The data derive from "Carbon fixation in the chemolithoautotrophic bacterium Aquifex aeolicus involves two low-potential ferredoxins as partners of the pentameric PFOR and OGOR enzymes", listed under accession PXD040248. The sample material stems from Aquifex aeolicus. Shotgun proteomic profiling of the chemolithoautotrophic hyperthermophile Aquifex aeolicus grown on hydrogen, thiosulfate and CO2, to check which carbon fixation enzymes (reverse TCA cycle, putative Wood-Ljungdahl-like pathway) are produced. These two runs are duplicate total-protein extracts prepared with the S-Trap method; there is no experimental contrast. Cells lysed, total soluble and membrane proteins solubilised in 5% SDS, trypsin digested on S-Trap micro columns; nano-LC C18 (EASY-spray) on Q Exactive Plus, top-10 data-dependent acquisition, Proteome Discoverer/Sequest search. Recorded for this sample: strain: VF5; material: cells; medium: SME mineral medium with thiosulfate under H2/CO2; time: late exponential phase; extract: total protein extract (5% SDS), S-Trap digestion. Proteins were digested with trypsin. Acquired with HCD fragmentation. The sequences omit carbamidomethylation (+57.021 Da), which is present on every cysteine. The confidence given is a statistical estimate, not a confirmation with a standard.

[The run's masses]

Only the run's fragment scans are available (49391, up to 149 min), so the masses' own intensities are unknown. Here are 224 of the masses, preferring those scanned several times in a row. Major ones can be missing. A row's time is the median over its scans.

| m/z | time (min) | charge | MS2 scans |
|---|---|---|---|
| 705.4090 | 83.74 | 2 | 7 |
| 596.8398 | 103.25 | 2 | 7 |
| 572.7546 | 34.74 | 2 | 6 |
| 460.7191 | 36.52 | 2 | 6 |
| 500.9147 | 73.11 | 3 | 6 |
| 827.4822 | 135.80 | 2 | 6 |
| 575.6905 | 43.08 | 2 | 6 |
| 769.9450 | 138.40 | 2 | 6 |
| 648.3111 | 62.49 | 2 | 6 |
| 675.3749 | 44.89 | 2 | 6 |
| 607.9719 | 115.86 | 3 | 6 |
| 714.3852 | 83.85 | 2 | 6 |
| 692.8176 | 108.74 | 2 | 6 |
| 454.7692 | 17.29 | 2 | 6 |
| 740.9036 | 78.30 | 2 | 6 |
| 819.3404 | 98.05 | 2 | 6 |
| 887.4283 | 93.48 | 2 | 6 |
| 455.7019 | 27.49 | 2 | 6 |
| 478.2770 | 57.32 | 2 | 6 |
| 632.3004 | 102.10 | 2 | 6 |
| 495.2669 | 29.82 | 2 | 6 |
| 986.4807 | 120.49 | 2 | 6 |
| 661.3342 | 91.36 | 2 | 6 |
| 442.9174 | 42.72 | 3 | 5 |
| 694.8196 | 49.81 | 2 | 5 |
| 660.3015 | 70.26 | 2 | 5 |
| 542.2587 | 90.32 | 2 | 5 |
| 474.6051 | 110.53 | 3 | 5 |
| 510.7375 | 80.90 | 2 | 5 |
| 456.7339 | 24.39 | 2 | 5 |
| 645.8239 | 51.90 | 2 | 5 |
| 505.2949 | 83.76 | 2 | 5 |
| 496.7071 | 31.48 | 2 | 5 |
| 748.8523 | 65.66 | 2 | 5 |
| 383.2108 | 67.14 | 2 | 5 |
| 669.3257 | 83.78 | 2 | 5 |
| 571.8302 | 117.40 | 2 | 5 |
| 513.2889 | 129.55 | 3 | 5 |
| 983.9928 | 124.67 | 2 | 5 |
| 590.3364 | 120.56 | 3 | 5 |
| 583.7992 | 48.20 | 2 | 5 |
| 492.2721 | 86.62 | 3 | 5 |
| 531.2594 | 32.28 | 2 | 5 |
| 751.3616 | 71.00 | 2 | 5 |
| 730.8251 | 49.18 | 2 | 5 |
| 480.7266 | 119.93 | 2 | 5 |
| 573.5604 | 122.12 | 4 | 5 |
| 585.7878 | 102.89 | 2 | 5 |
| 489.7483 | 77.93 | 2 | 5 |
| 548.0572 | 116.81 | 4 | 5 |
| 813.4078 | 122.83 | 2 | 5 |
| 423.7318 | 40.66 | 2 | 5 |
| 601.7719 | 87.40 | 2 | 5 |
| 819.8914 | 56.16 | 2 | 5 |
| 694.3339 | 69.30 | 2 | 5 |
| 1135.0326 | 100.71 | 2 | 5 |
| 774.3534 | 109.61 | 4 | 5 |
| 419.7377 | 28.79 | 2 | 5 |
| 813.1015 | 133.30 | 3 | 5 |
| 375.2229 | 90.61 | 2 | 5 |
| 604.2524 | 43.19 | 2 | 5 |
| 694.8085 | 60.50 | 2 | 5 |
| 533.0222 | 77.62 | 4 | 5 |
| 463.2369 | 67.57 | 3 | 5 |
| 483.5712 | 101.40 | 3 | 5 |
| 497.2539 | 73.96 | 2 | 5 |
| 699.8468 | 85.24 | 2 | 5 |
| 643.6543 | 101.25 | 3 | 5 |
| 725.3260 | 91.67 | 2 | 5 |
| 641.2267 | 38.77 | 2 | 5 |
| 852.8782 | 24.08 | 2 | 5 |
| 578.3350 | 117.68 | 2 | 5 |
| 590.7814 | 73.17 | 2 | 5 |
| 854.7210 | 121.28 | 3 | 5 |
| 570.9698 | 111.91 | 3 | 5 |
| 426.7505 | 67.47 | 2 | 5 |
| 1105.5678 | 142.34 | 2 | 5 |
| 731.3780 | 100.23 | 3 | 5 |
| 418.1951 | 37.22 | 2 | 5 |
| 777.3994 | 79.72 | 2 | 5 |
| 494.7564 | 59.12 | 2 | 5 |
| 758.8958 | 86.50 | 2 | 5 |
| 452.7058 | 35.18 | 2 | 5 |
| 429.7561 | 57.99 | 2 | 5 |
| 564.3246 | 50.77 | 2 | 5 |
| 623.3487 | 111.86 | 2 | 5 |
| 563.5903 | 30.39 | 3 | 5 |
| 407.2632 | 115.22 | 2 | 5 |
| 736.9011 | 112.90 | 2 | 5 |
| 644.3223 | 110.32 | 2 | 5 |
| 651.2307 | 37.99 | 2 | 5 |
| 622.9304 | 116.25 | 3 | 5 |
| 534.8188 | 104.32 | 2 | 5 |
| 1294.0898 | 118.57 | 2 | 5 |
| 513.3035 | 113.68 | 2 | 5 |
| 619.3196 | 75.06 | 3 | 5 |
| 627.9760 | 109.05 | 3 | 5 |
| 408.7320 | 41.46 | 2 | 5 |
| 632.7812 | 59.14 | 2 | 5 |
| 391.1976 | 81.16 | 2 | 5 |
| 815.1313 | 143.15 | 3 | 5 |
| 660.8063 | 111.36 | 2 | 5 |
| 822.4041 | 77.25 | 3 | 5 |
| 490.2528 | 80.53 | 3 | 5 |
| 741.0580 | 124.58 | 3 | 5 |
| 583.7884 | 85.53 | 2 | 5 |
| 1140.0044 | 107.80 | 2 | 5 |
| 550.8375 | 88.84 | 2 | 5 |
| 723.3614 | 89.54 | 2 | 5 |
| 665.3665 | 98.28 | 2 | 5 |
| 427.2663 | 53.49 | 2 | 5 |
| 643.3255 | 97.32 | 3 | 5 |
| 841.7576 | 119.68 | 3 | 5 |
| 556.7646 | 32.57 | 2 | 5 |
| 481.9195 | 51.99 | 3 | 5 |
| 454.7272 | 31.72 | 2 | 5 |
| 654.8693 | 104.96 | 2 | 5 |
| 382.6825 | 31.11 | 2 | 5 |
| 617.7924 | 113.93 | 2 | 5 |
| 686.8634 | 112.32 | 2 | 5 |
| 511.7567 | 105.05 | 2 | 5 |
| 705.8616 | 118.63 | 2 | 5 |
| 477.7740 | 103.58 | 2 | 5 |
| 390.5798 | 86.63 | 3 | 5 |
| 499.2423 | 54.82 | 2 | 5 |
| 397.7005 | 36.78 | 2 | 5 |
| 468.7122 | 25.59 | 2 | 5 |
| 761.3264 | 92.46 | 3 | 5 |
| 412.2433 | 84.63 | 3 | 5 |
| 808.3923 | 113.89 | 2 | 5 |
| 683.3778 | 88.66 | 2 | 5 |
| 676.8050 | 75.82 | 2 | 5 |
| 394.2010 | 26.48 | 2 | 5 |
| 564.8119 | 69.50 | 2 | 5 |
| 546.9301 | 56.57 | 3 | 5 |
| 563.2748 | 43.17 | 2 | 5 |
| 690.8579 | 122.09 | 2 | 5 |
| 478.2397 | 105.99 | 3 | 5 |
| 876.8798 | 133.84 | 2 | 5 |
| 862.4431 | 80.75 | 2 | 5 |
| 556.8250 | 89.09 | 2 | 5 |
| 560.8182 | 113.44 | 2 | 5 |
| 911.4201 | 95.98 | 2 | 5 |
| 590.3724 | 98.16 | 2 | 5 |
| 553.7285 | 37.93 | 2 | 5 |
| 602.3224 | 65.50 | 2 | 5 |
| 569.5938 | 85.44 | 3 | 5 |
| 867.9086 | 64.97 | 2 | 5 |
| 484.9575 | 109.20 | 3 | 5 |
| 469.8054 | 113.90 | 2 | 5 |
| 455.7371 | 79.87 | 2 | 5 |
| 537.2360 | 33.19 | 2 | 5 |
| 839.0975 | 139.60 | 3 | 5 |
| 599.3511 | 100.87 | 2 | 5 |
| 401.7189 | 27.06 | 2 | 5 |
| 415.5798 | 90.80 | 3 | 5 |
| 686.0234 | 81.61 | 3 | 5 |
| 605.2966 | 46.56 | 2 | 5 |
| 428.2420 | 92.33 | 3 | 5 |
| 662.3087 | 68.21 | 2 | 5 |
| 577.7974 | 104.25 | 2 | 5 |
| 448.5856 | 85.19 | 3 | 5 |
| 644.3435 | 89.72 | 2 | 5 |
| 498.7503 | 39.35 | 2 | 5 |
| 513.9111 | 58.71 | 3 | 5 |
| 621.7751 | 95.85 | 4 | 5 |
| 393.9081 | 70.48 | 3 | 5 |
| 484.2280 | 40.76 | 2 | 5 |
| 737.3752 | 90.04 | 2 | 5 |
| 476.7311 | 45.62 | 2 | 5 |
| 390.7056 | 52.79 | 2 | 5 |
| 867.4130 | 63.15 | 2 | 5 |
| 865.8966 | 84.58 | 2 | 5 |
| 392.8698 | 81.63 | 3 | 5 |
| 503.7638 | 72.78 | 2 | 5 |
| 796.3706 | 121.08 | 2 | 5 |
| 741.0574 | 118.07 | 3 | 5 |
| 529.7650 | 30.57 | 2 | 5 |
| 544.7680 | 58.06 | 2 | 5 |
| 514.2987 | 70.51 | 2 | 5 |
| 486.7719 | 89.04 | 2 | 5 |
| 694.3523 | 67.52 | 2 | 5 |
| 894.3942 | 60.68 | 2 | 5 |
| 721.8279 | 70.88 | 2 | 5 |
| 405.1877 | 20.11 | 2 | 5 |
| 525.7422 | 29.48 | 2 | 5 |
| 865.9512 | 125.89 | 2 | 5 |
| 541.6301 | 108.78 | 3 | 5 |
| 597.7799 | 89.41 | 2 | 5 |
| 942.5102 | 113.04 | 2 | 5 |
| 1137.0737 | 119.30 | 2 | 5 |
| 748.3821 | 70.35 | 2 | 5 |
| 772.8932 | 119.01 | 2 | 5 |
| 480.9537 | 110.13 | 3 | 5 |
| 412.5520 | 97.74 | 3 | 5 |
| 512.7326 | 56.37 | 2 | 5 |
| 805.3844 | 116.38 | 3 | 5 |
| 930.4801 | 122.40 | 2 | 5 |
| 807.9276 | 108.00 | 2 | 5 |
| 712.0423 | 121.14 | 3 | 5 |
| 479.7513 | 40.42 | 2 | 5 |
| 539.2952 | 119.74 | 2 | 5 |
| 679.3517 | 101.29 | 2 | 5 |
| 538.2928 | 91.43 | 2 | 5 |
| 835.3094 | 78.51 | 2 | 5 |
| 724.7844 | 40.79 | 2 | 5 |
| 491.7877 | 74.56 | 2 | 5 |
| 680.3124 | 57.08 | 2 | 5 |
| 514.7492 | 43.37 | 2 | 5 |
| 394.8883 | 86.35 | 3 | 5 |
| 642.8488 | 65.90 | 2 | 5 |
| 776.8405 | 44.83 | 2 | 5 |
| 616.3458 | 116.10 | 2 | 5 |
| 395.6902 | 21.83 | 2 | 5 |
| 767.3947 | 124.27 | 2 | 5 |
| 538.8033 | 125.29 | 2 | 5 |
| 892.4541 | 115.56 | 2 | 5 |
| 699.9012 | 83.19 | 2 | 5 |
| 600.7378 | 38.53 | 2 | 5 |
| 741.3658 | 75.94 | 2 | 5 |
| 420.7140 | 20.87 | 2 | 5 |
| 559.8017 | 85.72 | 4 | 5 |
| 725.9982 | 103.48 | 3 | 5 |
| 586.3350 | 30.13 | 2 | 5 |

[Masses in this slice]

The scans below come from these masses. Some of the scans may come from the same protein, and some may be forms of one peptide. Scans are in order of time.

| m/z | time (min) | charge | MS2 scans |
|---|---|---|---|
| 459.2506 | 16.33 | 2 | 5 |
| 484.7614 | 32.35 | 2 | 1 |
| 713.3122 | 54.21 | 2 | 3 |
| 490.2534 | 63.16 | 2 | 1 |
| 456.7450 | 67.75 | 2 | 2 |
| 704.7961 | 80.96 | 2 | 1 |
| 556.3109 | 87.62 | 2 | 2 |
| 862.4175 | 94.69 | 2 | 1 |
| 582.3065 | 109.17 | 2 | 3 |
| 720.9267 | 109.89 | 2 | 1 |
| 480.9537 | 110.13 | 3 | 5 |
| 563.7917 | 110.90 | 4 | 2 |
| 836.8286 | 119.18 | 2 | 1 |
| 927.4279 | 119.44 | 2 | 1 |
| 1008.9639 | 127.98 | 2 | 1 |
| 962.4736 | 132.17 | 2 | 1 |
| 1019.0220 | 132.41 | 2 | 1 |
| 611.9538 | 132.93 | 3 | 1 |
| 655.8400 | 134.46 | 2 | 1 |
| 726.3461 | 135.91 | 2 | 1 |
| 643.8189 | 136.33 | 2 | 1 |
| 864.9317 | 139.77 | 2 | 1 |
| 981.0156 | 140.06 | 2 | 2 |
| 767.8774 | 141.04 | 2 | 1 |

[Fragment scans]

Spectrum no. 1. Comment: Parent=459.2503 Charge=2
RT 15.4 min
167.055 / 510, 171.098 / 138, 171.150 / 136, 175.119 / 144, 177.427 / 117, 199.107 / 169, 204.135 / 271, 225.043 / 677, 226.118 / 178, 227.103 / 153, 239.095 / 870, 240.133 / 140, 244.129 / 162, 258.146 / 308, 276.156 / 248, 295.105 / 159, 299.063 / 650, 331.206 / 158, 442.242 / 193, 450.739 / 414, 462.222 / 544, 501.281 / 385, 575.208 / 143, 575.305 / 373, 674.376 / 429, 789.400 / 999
Proposed peptide: KDVIGEEK (firm, 99%)
Source protein: Lysine--tRNA ligase (lysS, O67258)
Matched peaks:
y7 789.400
y4 462.222
y6 674.376
p-NH3²⁺ 450.739
y5 575.305
y2-H2O 258.146
y2 276.156
b2-H2O 226.118
b2 244.129
b2-NH3 227.103

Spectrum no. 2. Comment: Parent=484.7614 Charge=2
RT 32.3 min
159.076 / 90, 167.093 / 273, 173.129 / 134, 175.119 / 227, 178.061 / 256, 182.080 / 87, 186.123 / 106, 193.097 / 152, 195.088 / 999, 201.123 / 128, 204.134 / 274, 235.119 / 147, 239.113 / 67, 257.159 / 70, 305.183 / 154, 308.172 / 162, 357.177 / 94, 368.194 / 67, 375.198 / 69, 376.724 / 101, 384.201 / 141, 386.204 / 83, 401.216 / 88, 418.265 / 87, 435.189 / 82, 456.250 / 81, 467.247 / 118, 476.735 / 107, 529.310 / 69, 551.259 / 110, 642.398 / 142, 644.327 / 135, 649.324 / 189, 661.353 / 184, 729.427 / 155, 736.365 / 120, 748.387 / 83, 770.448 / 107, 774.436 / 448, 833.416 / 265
Proposed peptide: GHIQDLTGK (firm, 99%)
Source protein: Lysine--tRNA ligase (lysS, O67258)
Matched peaks:
b2 195.088
y7 774.436
y2 204.134
a2 167.093
y6 661.353
b3 308.172
y3 305.183
y6-NH3 644.327
y4-NH3²⁺ 201.123
b5 551.259
y2-H2O 186.123
internal IQD 357.177
internal TG 159.076
y4 418.265
y8²⁺ 456.250

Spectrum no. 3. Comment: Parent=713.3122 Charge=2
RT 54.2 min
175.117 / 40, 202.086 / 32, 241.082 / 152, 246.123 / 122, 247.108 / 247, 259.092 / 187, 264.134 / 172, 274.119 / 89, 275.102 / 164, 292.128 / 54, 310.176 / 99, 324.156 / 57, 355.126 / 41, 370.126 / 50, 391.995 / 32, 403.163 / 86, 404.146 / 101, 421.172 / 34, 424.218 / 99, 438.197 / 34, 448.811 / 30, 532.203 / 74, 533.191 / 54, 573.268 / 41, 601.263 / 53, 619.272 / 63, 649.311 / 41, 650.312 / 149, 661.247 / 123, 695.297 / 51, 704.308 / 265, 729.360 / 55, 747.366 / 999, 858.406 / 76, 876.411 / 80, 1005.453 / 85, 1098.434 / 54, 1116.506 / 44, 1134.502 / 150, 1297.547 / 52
Proposed peptide: QYEEEPPENYK (firm, 99%)
Source protein: Lysine--tRNA ligase (lysS, O67258)
Matched peaks:
y6 747.366
p-H2O²⁺ 704.308
internal EE 259.092
a2 264.134
b2-NH3 275.102
internal EE-H2O 241.082
y9 1134.502
y5 650.312
b5-H2O 661.247
b3-NH3 404.146
y2 310.176
y3 424.218
b2-H2O 274.119
b3-H2O 403.163
y8 1005.453
y7 876.411
y7-H2O 858.406
b4-H2O 532.203
internal EPP 324.156
y6-H2O 729.360
b2 292.128
b9-H2O 1098.434
b4-NH3 533.191
internal PPENY 601.263
y10 1297.547
b3 421.172
internal PPEN 438.197

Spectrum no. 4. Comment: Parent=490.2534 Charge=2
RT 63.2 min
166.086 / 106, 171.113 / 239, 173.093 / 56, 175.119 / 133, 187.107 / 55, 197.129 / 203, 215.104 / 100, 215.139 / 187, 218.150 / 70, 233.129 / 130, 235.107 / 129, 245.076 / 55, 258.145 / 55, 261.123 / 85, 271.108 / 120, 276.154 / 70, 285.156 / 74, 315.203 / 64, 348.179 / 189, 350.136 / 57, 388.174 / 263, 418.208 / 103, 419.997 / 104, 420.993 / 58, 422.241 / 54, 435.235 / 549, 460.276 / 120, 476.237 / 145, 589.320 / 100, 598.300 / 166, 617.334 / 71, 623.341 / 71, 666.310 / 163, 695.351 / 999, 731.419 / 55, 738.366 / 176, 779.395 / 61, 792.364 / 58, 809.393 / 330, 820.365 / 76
Proposed peptide: GINPYPYR (firm, 99%)
Source protein: Lysine--tRNA ligase (lysS, O67258)
Matched peaks:
y5 695.351
y3 435.235
y6 809.393
b2 171.113
y5²⁺ 348.179
y4 598.300
y1 175.119
internal PY-CO 233.129
y3-NH3 418.208
internal PY 261.123
b3 285.156
y6-NH3 792.364

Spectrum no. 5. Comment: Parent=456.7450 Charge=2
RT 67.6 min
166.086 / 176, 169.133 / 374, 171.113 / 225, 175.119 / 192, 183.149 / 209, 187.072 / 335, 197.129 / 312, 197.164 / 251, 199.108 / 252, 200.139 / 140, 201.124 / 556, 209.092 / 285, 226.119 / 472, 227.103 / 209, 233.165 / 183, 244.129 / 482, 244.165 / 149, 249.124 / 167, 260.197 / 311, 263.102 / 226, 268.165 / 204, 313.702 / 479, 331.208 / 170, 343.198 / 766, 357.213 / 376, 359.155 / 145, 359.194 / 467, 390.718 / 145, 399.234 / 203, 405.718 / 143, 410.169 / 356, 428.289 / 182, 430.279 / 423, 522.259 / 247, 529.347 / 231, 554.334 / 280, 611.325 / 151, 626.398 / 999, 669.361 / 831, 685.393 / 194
Proposed peptide: DKDFFLK (good, 95%)
Source protein: Lysine--tRNA ligase (lysS, O67258)
Matched peaks:
y5 669.361
b2 244.129
b2-H2O 226.119
internal DFF 410.169
y2 260.197
y4 554.334
b2-NH3 227.103
y6²⁺ 399.234
y6-NH3²⁺ 390.718
b3 359.155

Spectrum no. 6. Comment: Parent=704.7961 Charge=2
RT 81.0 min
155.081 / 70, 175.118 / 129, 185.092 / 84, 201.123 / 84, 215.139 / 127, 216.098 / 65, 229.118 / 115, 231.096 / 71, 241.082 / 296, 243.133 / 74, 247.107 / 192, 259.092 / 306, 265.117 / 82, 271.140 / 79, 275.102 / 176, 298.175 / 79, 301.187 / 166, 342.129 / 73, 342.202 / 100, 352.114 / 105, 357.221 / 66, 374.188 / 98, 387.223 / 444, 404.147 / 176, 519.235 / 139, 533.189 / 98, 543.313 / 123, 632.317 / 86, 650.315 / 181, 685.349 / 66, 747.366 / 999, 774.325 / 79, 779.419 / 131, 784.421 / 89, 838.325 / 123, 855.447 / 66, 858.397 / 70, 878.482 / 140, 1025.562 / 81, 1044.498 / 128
Compared with scan 3, this peptide measures about 17.03 Da lighter. Shared peaks include that scan's y5 and y6. Moved by the same mass: scan 3's b2 to 275.102, b3 to 404.147.
Proposed peptide: [Gln->pyro-Glu]-QYEEEPPENYK (good, 95%)
Source protein: Lysine--tRNA ligase (lysS, O67258)
Matched peaks:
y6 747.366
a2 247.107
y5 650.315
b2 275.102
b3 404.147
b7-H2O 838.325
y6²⁺ 374.188
b4 533.189
y7-H2O 858.397

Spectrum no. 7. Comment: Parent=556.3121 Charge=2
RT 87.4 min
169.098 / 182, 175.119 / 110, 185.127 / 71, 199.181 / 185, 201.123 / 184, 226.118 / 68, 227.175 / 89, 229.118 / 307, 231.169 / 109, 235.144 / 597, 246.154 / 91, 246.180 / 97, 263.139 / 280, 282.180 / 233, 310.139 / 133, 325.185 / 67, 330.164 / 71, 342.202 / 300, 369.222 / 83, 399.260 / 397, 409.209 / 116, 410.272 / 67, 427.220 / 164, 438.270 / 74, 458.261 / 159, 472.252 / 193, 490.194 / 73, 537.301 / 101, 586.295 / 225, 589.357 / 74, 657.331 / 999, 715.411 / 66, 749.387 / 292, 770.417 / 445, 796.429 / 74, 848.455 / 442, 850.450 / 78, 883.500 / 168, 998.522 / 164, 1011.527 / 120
Proposed peptide: LDLIANPEAR (good, 90%)
Source protein: Lysine--tRNA ligase (lysS, O67258)
Matched peaks:
y6 657.331
y7 770.417
b8-H2O 848.455
b2 229.118
b3 342.202
y5 586.295
y4 472.252
internal LI-CO 199.181
a2 201.123
y8 883.500
y9 998.522
y1 175.119
y2 246.154
internal LI 227.175
internal IA 185.127

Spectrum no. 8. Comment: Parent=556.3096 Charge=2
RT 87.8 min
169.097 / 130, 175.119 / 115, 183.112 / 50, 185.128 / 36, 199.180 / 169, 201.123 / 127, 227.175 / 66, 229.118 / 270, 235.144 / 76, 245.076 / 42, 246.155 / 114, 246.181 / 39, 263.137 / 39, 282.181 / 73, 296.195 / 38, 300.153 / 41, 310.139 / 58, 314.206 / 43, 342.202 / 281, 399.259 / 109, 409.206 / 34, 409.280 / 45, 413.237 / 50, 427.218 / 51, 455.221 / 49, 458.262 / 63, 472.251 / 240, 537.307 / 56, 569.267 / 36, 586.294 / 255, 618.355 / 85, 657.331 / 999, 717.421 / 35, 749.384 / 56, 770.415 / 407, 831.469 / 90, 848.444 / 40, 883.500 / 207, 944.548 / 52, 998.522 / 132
Same precursor as scan 7 and at about the same time. Shared peaks include scan 7's y1, y2, y4, y5, y6, y7, y8 and y9.
Proposed peptide: LDLIANPEAR (firm, 99%)
Source protein: Lysine--tRNA ligase (lysS, O67258)
Matched peaks:
y6 657.331
y7 770.415
b3 342.202
b2 229.118
y5 586.294
y4 472.251
y8 883.500
internal LI-CO 199.180
y9 998.522
a2 201.123
y1 175.119
y2 246.155
internal LI 227.175
internal DLIA 413.237
y4-NH3 455.221
a3 314.206
b8-H2O 848.444
y5-NH3 569.267
internal IA 185.128

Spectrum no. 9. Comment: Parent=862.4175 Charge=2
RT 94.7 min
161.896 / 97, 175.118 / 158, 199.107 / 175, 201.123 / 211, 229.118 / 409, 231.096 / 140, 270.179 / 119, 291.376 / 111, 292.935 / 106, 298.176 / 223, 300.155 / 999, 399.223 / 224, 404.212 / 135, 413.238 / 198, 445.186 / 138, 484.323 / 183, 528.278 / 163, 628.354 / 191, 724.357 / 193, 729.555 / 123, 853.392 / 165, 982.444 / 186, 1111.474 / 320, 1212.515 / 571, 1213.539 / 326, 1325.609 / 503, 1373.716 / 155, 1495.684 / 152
Proposed peptide: VEAVLTEEEGEEVYK (firm, 99%)
Source protein: Lysine--tRNA ligase (lysS, O67258)
Matched peaks:
b3 300.155
y10 1212.515
y11 1325.609
b2 229.118
y9 1111.474
b4 399.223
a2 201.123
internal EAVL 413.238
y6 724.357
y8 982.444
y7 853.392
internal TE 231.096

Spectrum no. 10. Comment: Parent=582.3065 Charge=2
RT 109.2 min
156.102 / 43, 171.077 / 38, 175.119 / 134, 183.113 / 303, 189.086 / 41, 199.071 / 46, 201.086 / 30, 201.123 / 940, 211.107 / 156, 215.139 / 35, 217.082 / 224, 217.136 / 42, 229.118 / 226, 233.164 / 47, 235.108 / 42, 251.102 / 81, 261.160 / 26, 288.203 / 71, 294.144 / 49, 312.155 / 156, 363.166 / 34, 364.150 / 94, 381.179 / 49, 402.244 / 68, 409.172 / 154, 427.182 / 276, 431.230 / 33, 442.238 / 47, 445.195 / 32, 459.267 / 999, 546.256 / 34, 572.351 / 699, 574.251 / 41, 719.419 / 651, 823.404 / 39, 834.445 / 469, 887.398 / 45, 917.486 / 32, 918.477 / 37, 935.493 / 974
Proposed peptide: EVTDFIGNIR (firm, 99%)
Source protein: Lysine--tRNA ligase (lysS, O67258)
Matched peaks:
y4 459.267
y8 935.493
a2 201.123
y5 572.351
y6 719.419
y7 834.445
b4-H2O 427.182
b2 229.118
internal TD 217.082
b3-H2O 312.155
b2-H2O 211.107
y1 175.119
internal TDF 364.150
y2 288.203
y3 402.244
internal FI-CO 233.164
y4-NH3 442.238
internal TD-H2O 199.071
internal TD-CO 189.086
b5-H2O 574.251
b4 445.195
y8-H2O 917.486
internal FI 261.160

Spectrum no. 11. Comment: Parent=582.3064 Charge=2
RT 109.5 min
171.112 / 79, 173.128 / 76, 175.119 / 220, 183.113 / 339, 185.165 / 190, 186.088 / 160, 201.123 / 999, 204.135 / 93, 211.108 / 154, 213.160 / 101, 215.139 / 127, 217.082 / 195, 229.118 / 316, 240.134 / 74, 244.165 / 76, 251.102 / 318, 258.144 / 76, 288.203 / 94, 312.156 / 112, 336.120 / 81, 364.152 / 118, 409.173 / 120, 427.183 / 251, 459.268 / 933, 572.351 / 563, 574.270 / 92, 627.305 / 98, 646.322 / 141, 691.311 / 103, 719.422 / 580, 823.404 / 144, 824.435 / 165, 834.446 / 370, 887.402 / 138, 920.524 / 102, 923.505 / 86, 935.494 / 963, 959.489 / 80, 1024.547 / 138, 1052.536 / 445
The same precursor as scan 10 and at about the same time. The peaks in common include that scan's b2, y1, y2, y4, y5, y6, y7 and y8.
Proposed peptide: EVTDFIGNIR (firm, 99%)
Source protein: Lysine--tRNA ligase (lysS, O67258)
Matched peaks:
a2 201.123
y8 935.494
y4 459.268
y6 719.422
y5 572.351
y7 834.446
b2 229.118
b4-H2O 427.183
y1 175.119
internal TD 217.082
b2-H2O 211.108
internal TDF 364.152
b3-H2O 312.156
y2 288.203
internal IG 171.112

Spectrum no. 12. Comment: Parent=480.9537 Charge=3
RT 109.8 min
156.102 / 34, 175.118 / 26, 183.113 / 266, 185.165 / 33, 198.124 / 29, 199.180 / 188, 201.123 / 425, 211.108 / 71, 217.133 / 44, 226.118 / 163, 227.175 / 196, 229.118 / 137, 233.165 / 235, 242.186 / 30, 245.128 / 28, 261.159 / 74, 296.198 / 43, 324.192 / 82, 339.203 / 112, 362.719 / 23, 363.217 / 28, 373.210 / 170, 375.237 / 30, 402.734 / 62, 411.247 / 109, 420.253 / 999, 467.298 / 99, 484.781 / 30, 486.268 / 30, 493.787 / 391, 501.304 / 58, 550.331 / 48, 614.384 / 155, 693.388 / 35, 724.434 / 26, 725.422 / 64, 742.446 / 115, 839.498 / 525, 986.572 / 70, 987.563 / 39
Proposed peptide: EVILFPQLKPEK (firm, 99%)
Source protein: Lysine--tRNA ligase (lysS, O67258)
Matched peaks:
y7²⁺ 420.253
y7 839.498
a2 201.123
y8²⁺ 493.787
internal LF-CO 233.165
internal IL 227.175
internal IL-CO 199.180
y3 373.210
internal PQ 226.118
y5 614.384
b2 229.118
y6 742.446
internal PQL 339.203
y7-H2O²⁺ 411.247
internal PQLK 467.298
b3-H2O 324.192
internal LF 261.159
b2-H2O 211.108
y8 986.572
y6-NH3 725.422
y4 501.304
y9²⁺ 550.331
internal FP-CO 217.133
internal LFPQ 486.268
internal LK 242.186
y8-H2O²⁺ 484.781
internal PQ-CO 198.124
internal FP 245.128
y6-NH3²⁺ 363.217
y6-H2O 724.434
y6-H2O²⁺ 362.719

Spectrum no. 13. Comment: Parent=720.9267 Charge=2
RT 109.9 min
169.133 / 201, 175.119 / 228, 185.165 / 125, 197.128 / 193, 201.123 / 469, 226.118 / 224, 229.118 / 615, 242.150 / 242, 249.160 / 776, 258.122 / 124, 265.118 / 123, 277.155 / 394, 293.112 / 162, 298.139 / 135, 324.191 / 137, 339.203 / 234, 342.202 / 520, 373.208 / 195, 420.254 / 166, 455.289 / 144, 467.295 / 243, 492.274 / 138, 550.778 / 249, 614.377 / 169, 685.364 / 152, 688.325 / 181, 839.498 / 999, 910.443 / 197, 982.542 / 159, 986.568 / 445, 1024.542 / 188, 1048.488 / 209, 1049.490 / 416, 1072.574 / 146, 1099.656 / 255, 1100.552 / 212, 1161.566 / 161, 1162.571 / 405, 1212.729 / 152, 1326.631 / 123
Same neutral mass as scan 12, in a different charge state and at about the same time. Recurring here: scan 12's b2, y3, y7, y7²⁺ and y8.
Proposed peptide: EVILFPQLKPEK (firm, 99%)
Source protein: Lysine--tRNA ligase (lysS, O67258)
Matched peaks:
y7 839.498
b2 229.118
b3 342.202
a2 201.123
y8 986.568
y9 1099.656
internal PQLK 467.295
internal QL 242.150
internal PQL 339.203
internal PQ 226.118
y3 373.208
y7²⁺ 420.254
y10 1212.729
b4 455.289
b3-H2O 324.191

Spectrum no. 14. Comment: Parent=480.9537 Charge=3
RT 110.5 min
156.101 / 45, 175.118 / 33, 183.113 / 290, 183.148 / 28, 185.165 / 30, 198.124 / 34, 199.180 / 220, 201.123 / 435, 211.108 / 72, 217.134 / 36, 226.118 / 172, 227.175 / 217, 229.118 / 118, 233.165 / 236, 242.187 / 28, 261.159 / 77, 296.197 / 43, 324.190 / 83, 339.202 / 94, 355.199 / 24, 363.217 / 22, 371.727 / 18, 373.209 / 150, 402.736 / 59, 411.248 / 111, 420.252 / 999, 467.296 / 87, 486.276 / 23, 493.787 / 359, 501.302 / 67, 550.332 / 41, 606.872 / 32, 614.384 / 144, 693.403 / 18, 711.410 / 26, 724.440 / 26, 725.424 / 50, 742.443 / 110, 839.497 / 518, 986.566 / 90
The same precursor as scan 12. Recurring here: scan 12's y4, y5, y6, y7, y7²⁺, y8, y8²⁺ and y9²⁺.
Proposed peptide: EVILFPQLKPEK (firm, 99%)
Source protein: Lysine--tRNA ligase (lysS, O67258)
Matched peaks:
y7²⁺ 420.252
y7 839.497
a2 201.123
y8²⁺ 493.787
internal LF-CO 233.165
internal IL-CO 199.180
internal IL 227.175
internal PQ 226.118
y3 373.209
y5 614.384
b2 229.118
y7-H2O²⁺ 411.248
y6 742.443
internal PQL 339.202
y8 986.566
internal PQLK 467.296
b3-H2O 324.190
internal LF 261.159
b2-H2O 211.108
y4 501.302
y6-NH3 725.424
y9²⁺ 550.332
internal PQ-CO 198.124
y10²⁺ 606.872
internal LK 242.187
y6-H2O 724.440
y3-H2O 355.199
y6-NH3²⁺ 363.217
y6²⁺ 371.727

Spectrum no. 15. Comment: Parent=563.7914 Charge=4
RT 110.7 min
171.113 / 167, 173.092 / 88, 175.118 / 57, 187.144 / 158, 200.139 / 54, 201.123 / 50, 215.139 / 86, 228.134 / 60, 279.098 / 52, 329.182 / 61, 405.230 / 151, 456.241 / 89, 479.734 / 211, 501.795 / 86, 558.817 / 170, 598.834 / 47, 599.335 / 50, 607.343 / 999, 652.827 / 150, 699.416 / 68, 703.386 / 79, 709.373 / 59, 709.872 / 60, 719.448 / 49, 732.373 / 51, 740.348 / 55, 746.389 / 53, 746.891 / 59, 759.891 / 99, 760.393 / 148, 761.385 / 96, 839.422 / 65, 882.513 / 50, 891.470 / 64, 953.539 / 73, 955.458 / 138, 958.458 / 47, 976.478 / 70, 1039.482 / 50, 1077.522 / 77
Proposed peptide: IKEQFDYDPNFRPVSLAGR (good, 90%)
Source protein: Lysine--tRNA ligase (lysS, O67258)
Matched peaks:
y11²⁺ 607.343
y10²⁺ 558.817
y11³⁺ 405.230
b6 761.385
y9²⁺ 501.795
y7 699.416
internal SLAG 329.182
y13²⁺ isotope 746.891
y1 175.118
y13²⁺ 746.389
internal DY 279.098
y11-NH3²⁺ isotope 599.335
internal SL 201.123
b8 1039.482
y11-NH3²⁺ 598.834

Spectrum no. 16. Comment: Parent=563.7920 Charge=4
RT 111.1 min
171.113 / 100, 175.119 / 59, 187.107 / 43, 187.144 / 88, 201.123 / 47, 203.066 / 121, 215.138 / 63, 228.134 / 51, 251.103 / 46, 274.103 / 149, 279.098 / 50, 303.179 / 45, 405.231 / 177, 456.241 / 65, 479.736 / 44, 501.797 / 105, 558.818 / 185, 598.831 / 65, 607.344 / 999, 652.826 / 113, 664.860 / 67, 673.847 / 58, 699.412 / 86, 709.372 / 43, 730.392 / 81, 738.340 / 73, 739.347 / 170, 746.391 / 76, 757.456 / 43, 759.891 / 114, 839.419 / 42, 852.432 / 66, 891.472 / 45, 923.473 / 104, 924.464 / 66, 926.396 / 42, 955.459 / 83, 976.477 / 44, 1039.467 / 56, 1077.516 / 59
The same precursor as scan 15 and at about the same time. Recurring here: that scan's b8, y1, y7, y9²⁺, y10²⁺, y11²⁺, y11³⁺ and y13²⁺.
Proposed peptide: IKEQFDYDPNFRPVSLAGR (good, 90%)
Source protein: Lysine--tRNA ligase (lysS, O67258)
Matched peaks:
y11²⁺ 607.344
y10²⁺ 558.818
y11³⁺ 405.231
y9²⁺ 501.797
y7 699.412
y13²⁺ 746.391
y12²⁺ 664.860
y11-NH3²⁺ 598.831
y1 175.119
b8 1039.467
internal DY 279.098
internal SL 201.123
internal DY-CO 251.103
y3 303.179
internal VS 187.107

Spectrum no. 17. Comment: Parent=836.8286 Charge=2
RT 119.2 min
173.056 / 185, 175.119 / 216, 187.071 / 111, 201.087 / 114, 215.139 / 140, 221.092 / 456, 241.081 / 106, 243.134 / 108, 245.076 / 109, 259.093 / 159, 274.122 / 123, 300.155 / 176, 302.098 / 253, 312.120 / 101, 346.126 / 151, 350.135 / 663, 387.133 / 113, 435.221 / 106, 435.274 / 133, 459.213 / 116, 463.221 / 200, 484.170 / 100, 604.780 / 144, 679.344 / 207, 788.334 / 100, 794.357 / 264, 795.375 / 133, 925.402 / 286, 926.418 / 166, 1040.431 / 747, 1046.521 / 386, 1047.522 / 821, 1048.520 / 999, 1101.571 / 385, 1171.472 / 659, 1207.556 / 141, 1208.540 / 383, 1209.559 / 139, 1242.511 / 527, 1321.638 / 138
Proposed peptide: GDEEAMDMDEDFIR (firm, 99%)
Source protein: Lysine--tRNA ligase (lysS, O67258)
Matched peaks:
y8 1040.431
y9 1171.472
y10 1242.511
y7 925.402
y6 794.357
b3 302.098
y1 175.119
y5 679.344
b2 173.056
y3 435.274
b5-H2O 484.170

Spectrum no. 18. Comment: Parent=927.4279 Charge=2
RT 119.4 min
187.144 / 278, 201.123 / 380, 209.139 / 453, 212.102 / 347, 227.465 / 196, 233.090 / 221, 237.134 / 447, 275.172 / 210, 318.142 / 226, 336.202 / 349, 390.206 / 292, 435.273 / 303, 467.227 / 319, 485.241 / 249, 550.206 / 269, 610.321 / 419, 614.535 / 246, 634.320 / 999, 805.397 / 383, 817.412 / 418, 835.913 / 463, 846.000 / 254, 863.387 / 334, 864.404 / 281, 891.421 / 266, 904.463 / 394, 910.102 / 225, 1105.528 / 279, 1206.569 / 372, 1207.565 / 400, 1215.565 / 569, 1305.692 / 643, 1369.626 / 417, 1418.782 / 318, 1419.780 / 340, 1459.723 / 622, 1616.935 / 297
Proposed peptide: EVANAYTELNDPFDQK (good, 90%)
Source protein: Lysine--tRNA ligase (lysS, O67258)
Matched peaks:
y5 634.320
y11 1369.626
y10 isotope 1207.565
a2 201.123
y10 1206.569
y7 863.387
b5-H2O 467.227
b10 1105.528
b5 485.241
y2 275.172

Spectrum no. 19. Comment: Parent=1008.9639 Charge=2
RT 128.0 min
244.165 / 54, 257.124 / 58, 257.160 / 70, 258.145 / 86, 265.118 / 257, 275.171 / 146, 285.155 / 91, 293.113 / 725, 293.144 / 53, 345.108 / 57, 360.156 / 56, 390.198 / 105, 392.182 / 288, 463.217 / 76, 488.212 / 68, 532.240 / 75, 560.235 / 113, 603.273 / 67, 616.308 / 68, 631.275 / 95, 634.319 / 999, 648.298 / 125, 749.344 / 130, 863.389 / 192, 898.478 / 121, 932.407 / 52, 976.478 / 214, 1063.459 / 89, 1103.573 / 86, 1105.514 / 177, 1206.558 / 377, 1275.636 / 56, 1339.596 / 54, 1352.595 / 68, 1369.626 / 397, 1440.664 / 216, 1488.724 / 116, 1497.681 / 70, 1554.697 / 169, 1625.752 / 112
Against scan 18, the neutral mass is about 163.07 Da heavier. Recurring here: scan 18's y2, y5, y7, y10 and y11. Moved by the same mass: that scan's b5 to 648.298 (b6 here).
Proposed peptide: YEVANAYTELNDPFDQK (firm, 99%)
Source protein: Lysine--tRNA ligase (lysS, O67258)
Matched peaks:
y5 634.319
b2 293.113
y11 1369.626
y10 1206.558
b3 392.182
a2 265.118
y12 1440.664
y8 976.478
y7 863.389
y9 1105.514
y13 1554.697
y2 275.171
y6 749.344
b6 648.298
b5-NH3 560.235
y14 1625.752
y3 390.198
b6-NH3 631.275
internal VAN 285.155
y2-NH3 258.145
b4 463.217
y2-H2O 257.160
internal PFDQ 488.212
y11-NH3 1352.595
y5-H2O 616.308
internal ANA 257.124
internal DPF 360.156

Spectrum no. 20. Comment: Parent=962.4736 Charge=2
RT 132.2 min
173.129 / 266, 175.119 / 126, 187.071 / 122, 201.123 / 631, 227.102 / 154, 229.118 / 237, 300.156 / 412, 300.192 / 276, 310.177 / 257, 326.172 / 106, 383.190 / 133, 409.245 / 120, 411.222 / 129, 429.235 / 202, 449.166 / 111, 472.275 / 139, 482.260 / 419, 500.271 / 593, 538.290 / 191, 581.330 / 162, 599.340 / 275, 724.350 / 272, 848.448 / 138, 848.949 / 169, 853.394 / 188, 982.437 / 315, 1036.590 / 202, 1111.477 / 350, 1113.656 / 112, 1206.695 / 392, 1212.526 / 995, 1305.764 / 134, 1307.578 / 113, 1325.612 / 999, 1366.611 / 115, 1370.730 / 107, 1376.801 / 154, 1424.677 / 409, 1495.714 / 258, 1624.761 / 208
Relative to scan 9, the neutral mass is about 200.11 Da heavier. Recurring here: scan 9's y6, y7, y8, y9, y10 and y11. Moved by the same mass: scan 9's b2 to 429.235 (b4 here), b3 to 500.271 (b5 here), b4 to 599.340 (b6 here).
Proposed peptide: SLVEAVLTEEEGEEVYK (firm, 99%)
Source protein: Lysine--tRNA ligase (lysS, O67258)
Matched peaks:
y11 1325.612
y10 1212.526
b2 201.123
b5 500.271
b5-H2O 482.260
internal VEA 300.156
y12 1424.677
y9 1111.477
y8 982.437
b3 300.192
b6 599.340
y6 724.350
a2 173.129
y13 1495.714
y2 310.177
internal VE 229.118
y14 1624.761
b4 429.235
y4 538.290
y7 853.394
b6-H2O 581.330
a5 472.275
b4-H2O 411.222
internal EG 187.071
y3 409.245

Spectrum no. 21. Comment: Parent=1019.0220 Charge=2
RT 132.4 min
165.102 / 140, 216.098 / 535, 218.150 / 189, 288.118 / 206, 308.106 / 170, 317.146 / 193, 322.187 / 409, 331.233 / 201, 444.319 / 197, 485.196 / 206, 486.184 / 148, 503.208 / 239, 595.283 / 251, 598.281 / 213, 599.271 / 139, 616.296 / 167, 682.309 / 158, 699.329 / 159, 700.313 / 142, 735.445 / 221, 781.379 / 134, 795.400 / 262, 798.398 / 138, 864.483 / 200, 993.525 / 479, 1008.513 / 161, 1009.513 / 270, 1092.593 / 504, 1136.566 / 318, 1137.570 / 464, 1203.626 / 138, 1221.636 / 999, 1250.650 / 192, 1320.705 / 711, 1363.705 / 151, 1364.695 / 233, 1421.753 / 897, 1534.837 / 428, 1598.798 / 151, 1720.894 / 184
Proposed peptide: TNTGELTVEVEEYQLLAK (firm, 99%)
Source protein: Lysine--tRNA ligase (lysS, O67258)
Matched peaks:
y10 1221.636
y12 1421.753
y11 1320.705
b2 216.098
y9 1092.593
y8 993.525
y13 1534.837
b5 503.208
y6 735.445
b6-H2O 598.281
internal TGE 288.118
b5-H2O 485.196
y3 331.233
y7 864.483
y4 444.319
b3 317.146
y2 218.150
y15 1720.894
b6 616.296
b7-H2O 699.329
b5-NH3 486.184
b7-NH3 700.313
b6-NH3 599.271
b8-H2O 798.398
y10-H2O 1203.626
Probable second peptide in the scan: FCESFNIQNVTVASDFR, 2+, precursor 1017.47. Ions: b2 308.106, y2 322.187, y5 595.283, y7 795.400, y9 1008.513, y10 1136.566, y12 1363.705

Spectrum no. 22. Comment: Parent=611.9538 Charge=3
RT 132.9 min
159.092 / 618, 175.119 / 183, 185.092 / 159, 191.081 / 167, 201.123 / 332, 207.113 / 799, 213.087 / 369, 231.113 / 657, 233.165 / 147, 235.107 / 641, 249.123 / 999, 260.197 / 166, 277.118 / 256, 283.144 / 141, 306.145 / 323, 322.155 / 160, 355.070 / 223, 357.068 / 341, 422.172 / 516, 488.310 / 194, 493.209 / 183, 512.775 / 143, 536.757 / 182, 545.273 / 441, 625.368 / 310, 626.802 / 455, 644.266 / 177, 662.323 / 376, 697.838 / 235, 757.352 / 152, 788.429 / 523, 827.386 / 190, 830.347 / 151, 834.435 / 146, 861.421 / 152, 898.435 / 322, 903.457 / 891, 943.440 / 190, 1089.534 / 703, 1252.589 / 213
Proposed peptide: EFYAAYWDYHDLIK (firm, 99%)
Source protein: Lysine--tRNA ligase (lysS, O67258)
Matched peaks:
a2 249.123
y7 903.457
internal YA-CO 207.113
y8 1089.534
internal YA 235.107
immonium W 159.092
y6 788.429
b3-H2O 422.172
y9²⁺ 626.802
y8²⁺ 545.273
y10²⁺ 662.323
internal YAA 306.145
y5 625.368
b2 277.118
y11²⁺ 697.838
y9 1252.589
y4 488.310
b4-H2O 493.209
y8-NH3²⁺ 536.757
y2 260.197

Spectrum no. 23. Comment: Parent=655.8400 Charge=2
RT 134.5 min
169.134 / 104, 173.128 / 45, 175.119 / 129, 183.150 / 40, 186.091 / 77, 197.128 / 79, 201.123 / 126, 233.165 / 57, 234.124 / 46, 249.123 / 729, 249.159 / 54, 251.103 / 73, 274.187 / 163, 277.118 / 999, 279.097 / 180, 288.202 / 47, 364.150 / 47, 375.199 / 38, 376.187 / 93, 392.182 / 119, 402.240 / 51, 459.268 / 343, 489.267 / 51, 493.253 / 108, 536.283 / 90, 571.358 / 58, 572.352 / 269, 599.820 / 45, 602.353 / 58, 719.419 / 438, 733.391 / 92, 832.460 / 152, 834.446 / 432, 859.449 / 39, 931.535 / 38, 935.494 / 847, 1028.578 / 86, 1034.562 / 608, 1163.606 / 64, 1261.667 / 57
Against scan 10, this peptide measures about 147.07 Da heavier. Shared peaks include scan 10's y1, y2, y4, y5, y6, y7 and y8. Shifted by that mass: scan 10's b2 to 376.187 (b3 here).
Proposed peptide: FEVTDFIGNIR (firm, 99%)
Source protein: Lysine--tRNA ligase (lysS, O67258)
Matched peaks:
b2 277.118
y8 935.494
a2 249.123
y9 1034.562
y6 719.419
y7 834.446
y4 459.268
y5 572.352
y1 175.119
internal VT 201.123
b3 376.187
y10 1163.606
y2 288.202
internal TDF 364.150
internal VT-CO 173.128

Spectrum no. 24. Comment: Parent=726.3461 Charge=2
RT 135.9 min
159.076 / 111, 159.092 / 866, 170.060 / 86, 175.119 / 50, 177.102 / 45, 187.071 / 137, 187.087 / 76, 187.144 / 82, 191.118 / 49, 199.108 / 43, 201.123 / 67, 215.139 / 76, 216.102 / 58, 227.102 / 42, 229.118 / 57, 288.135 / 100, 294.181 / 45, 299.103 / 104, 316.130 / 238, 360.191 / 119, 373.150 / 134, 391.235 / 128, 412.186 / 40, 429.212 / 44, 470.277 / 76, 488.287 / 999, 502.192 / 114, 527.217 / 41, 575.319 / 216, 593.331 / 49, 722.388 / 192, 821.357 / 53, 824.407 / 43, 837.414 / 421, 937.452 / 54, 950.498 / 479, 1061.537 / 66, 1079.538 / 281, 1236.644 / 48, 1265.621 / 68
Proposed peptide: GEWELDFSPPFK (firm, 99%)
Source protein: Lysine--tRNA ligase (lysS, O67258)
Matched peaks:
y4 488.287
immonium W 159.092
y8 950.498
y7 837.414
y9 1079.538
internal EW 316.130
y5 575.319
y6 722.388
b2 187.071
b3 373.150
y3 391.235
b4 502.192
a2 159.076
internal EW-CO 288.135
y4-H2O 470.277
y10 1265.621
internal LD-CO 201.123
y9-H2O 1061.537
internal LD 229.118
y2 294.181
internal WEL 429.212

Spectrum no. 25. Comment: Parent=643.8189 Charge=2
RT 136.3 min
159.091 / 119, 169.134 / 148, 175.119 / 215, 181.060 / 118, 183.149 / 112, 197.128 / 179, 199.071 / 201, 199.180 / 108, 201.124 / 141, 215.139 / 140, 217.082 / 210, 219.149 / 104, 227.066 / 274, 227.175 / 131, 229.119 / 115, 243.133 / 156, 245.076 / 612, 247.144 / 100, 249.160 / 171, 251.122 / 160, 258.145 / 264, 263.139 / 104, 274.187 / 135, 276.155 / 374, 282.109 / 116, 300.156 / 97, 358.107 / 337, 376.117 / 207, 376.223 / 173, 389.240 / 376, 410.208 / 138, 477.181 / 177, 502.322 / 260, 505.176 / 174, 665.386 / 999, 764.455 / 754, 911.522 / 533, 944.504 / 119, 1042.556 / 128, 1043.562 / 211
Proposed peptide: EDMFVYLLEK (firm, 99%)
Source protein: Lysine--tRNA ligase (lysS, O67258)
Matched peaks:
y5 665.386
y6 764.455
b2 245.076
y7 911.522
y3 389.240
y2 276.155
b3-H2O 358.107
b2-H2O 227.066
y2-H2O 258.145
y4 502.322
a2 217.082
b3 376.117
b4-H2O 505.176
internal VYL 376.223
internal LE 243.133
internal LE-CO 215.139
internal FVY 410.208
internal LL 227.175
y8 1042.556
internal LL-CO 199.180
internal VY 263.139
internal FV-CO 219.149
internal FV 247.144

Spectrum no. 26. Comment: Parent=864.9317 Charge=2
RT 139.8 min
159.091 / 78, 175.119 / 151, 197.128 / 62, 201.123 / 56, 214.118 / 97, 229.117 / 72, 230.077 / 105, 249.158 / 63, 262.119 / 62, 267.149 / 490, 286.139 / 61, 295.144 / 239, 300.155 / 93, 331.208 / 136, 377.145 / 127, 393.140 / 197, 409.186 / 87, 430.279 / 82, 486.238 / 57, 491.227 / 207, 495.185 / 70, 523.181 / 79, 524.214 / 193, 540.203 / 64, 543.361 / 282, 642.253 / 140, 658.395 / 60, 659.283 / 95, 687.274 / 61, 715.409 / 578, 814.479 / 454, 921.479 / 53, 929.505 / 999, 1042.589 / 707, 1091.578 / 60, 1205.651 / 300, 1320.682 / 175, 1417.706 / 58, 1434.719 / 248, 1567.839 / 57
Proposed peptide: FFNDYIDVGDIVGVR (firm, 99%)
Source protein: Lysine--tRNA ligase (lysS, O67258)
Matched peaks:
y9 929.505
y10 1042.589
y7 715.409
a2 267.149
y8 814.479
y11 1205.651
y5 543.361
y13 1434.719
b2 295.144
internal NDY 393.140
b4 524.214
y12 1320.682
y1 175.119
y3 331.208
internal FND 377.145
internal ND 230.077
a5 659.283
b3 409.186
y4 430.279
internal ID 229.117
internal FN 262.119
internal GDI 286.139
b5 687.274
y13-NH3 1417.706
internal ID-CO 201.123

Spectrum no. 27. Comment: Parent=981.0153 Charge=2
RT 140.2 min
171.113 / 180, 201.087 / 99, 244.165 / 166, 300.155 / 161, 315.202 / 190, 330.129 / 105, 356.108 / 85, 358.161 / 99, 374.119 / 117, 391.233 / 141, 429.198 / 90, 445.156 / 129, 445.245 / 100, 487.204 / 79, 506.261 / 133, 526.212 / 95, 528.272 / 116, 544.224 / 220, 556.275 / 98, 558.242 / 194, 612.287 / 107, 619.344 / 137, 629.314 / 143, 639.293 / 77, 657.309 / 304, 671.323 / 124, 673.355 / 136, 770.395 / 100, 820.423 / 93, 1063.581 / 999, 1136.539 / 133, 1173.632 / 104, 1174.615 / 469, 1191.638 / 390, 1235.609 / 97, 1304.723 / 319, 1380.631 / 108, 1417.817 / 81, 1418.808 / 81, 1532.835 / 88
Proposed peptide: VAEEDLIQPTFVIDFPK (firm, 99%)
Source protein: Lysine--tRNA ligase (lysS, O67258)
Matched peaks:
y9 1063.581
y10-NH3 1174.615
y10 1191.638
y11 1304.723
b6 657.309
b5 544.224
b2 171.113
y2 244.165
b3 300.155
a6 629.314
y3 391.233
y5 619.344
internal PTFVID 673.355
y4 506.261
internal AEED 445.156
internal EED 374.119
internal AEE 330.129
y10-H2O 1173.632
b7 770.395
internal PTFV 445.245
internal AE 201.087
internal EDL 358.161
b5-H2O 526.212
b4 429.198
y13 1532.835
internal EED-H2O 356.108
y12 1417.817
internal EEDL 487.204
b6-H2O 639.293

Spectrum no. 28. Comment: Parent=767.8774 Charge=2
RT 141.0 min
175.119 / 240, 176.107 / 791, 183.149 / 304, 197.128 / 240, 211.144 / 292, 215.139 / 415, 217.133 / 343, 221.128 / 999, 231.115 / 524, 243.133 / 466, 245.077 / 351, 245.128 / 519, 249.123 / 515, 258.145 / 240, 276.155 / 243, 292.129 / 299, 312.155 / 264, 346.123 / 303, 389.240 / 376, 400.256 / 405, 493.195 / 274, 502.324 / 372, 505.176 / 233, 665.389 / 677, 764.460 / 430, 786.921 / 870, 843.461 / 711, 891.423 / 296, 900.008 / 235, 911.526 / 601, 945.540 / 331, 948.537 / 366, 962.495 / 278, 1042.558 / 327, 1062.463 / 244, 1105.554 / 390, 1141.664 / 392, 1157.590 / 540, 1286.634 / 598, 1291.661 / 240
Compared with scan 25, the neutral mass is about 248.12 Da heavier. Shared peaks include scan 25's y2, y3, y4, y5, y6, y7 and y8. Shifted by that mass: scan 25's b2 to 493.195 (b4 here).
Proposed peptide: FTEDMFVYLLEK (firm, 99%)
Source protein: Lysine--tRNA ligase (lysS, O67258)
Matched peaks:
a2 221.128
y5 665.389
y7 911.526
y10 1286.634
y9 1157.590
b2-H2O 231.115
b2 249.123
internal LE 243.133
y6 764.460
internal LE-CO 215.139
y3 389.240
y4 502.324
internal ED 245.077
y8 1042.558
internal TED 346.123
b4 493.195
y2 276.155
y2-H2O 258.145

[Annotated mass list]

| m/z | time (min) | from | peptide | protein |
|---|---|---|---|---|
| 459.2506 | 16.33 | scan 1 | KDVIGEEK | lysS |
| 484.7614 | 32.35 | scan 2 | GHIQDLTGK | lysS |
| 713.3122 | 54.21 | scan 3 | QYEEEPPENYK | lysS |
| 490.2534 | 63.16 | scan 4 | GINPYPYR | lysS |
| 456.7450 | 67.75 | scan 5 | DKDFFLK | lysS |
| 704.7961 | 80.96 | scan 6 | [Gln->pyro-Glu]-QYEEEPPENYK | lysS |
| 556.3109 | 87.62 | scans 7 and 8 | LDLIANPEAR | lysS |
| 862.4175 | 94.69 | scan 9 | VEAVLTEEEGEEVYK | lysS |
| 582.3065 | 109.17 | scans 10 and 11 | EVTDFIGNIR | lysS |
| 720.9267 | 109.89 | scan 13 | EVILFPQLKPEK | lysS |
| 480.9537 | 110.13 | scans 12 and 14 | EVILFPQLKPEK | lysS |
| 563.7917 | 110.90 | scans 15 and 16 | IKEQFDYDPNFRPVSLAGR | lysS |
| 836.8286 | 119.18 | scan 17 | GDEEAMDMDEDFIR | lysS |
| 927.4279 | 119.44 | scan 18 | EVANAYTELNDPFDQK | lysS |
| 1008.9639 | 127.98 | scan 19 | YEVANAYTELNDPFDQK | lysS |
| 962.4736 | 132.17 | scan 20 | SLVEAVLTEEEGEEVYK | lysS |
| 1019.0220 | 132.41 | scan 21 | TNTGELTVEVEEYQLLAK | lysS |
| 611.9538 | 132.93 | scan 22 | EFYAAYWDYHDLIK | lysS |
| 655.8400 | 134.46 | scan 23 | FEVTDFIGNIR | lysS |
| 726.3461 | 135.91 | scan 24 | GEWELDFSPPFK | lysS |
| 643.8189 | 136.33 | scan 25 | EDMFVYLLEK | lysS |
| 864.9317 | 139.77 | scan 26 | FFNDYIDVGDIVGVR | lysS |
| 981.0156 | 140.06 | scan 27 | VAEEDLIQPTFVIDFPK | lysS |
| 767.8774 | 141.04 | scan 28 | FTEDMFVYLLEK | lysS |

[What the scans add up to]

- Scans 1, 2, 3, 4, 5, 6, 7, 8, 9, 10, 11, 12, 13, 14, 15, 16, 17, 18, 19, 20, 21, 22, 23, 24, 25, 26, 27 and 28: 22 peptides of Lysine--tRNA ligase (lysS, O67258). These scans cover residues 36-54, 56-66, 124-159, 172-180, 187-194, 197-211, 217-234, 258-267, 365-390, 400-411, 426-432, 465-481, 507-523, 536-549 and 580-591 of its 597 residues.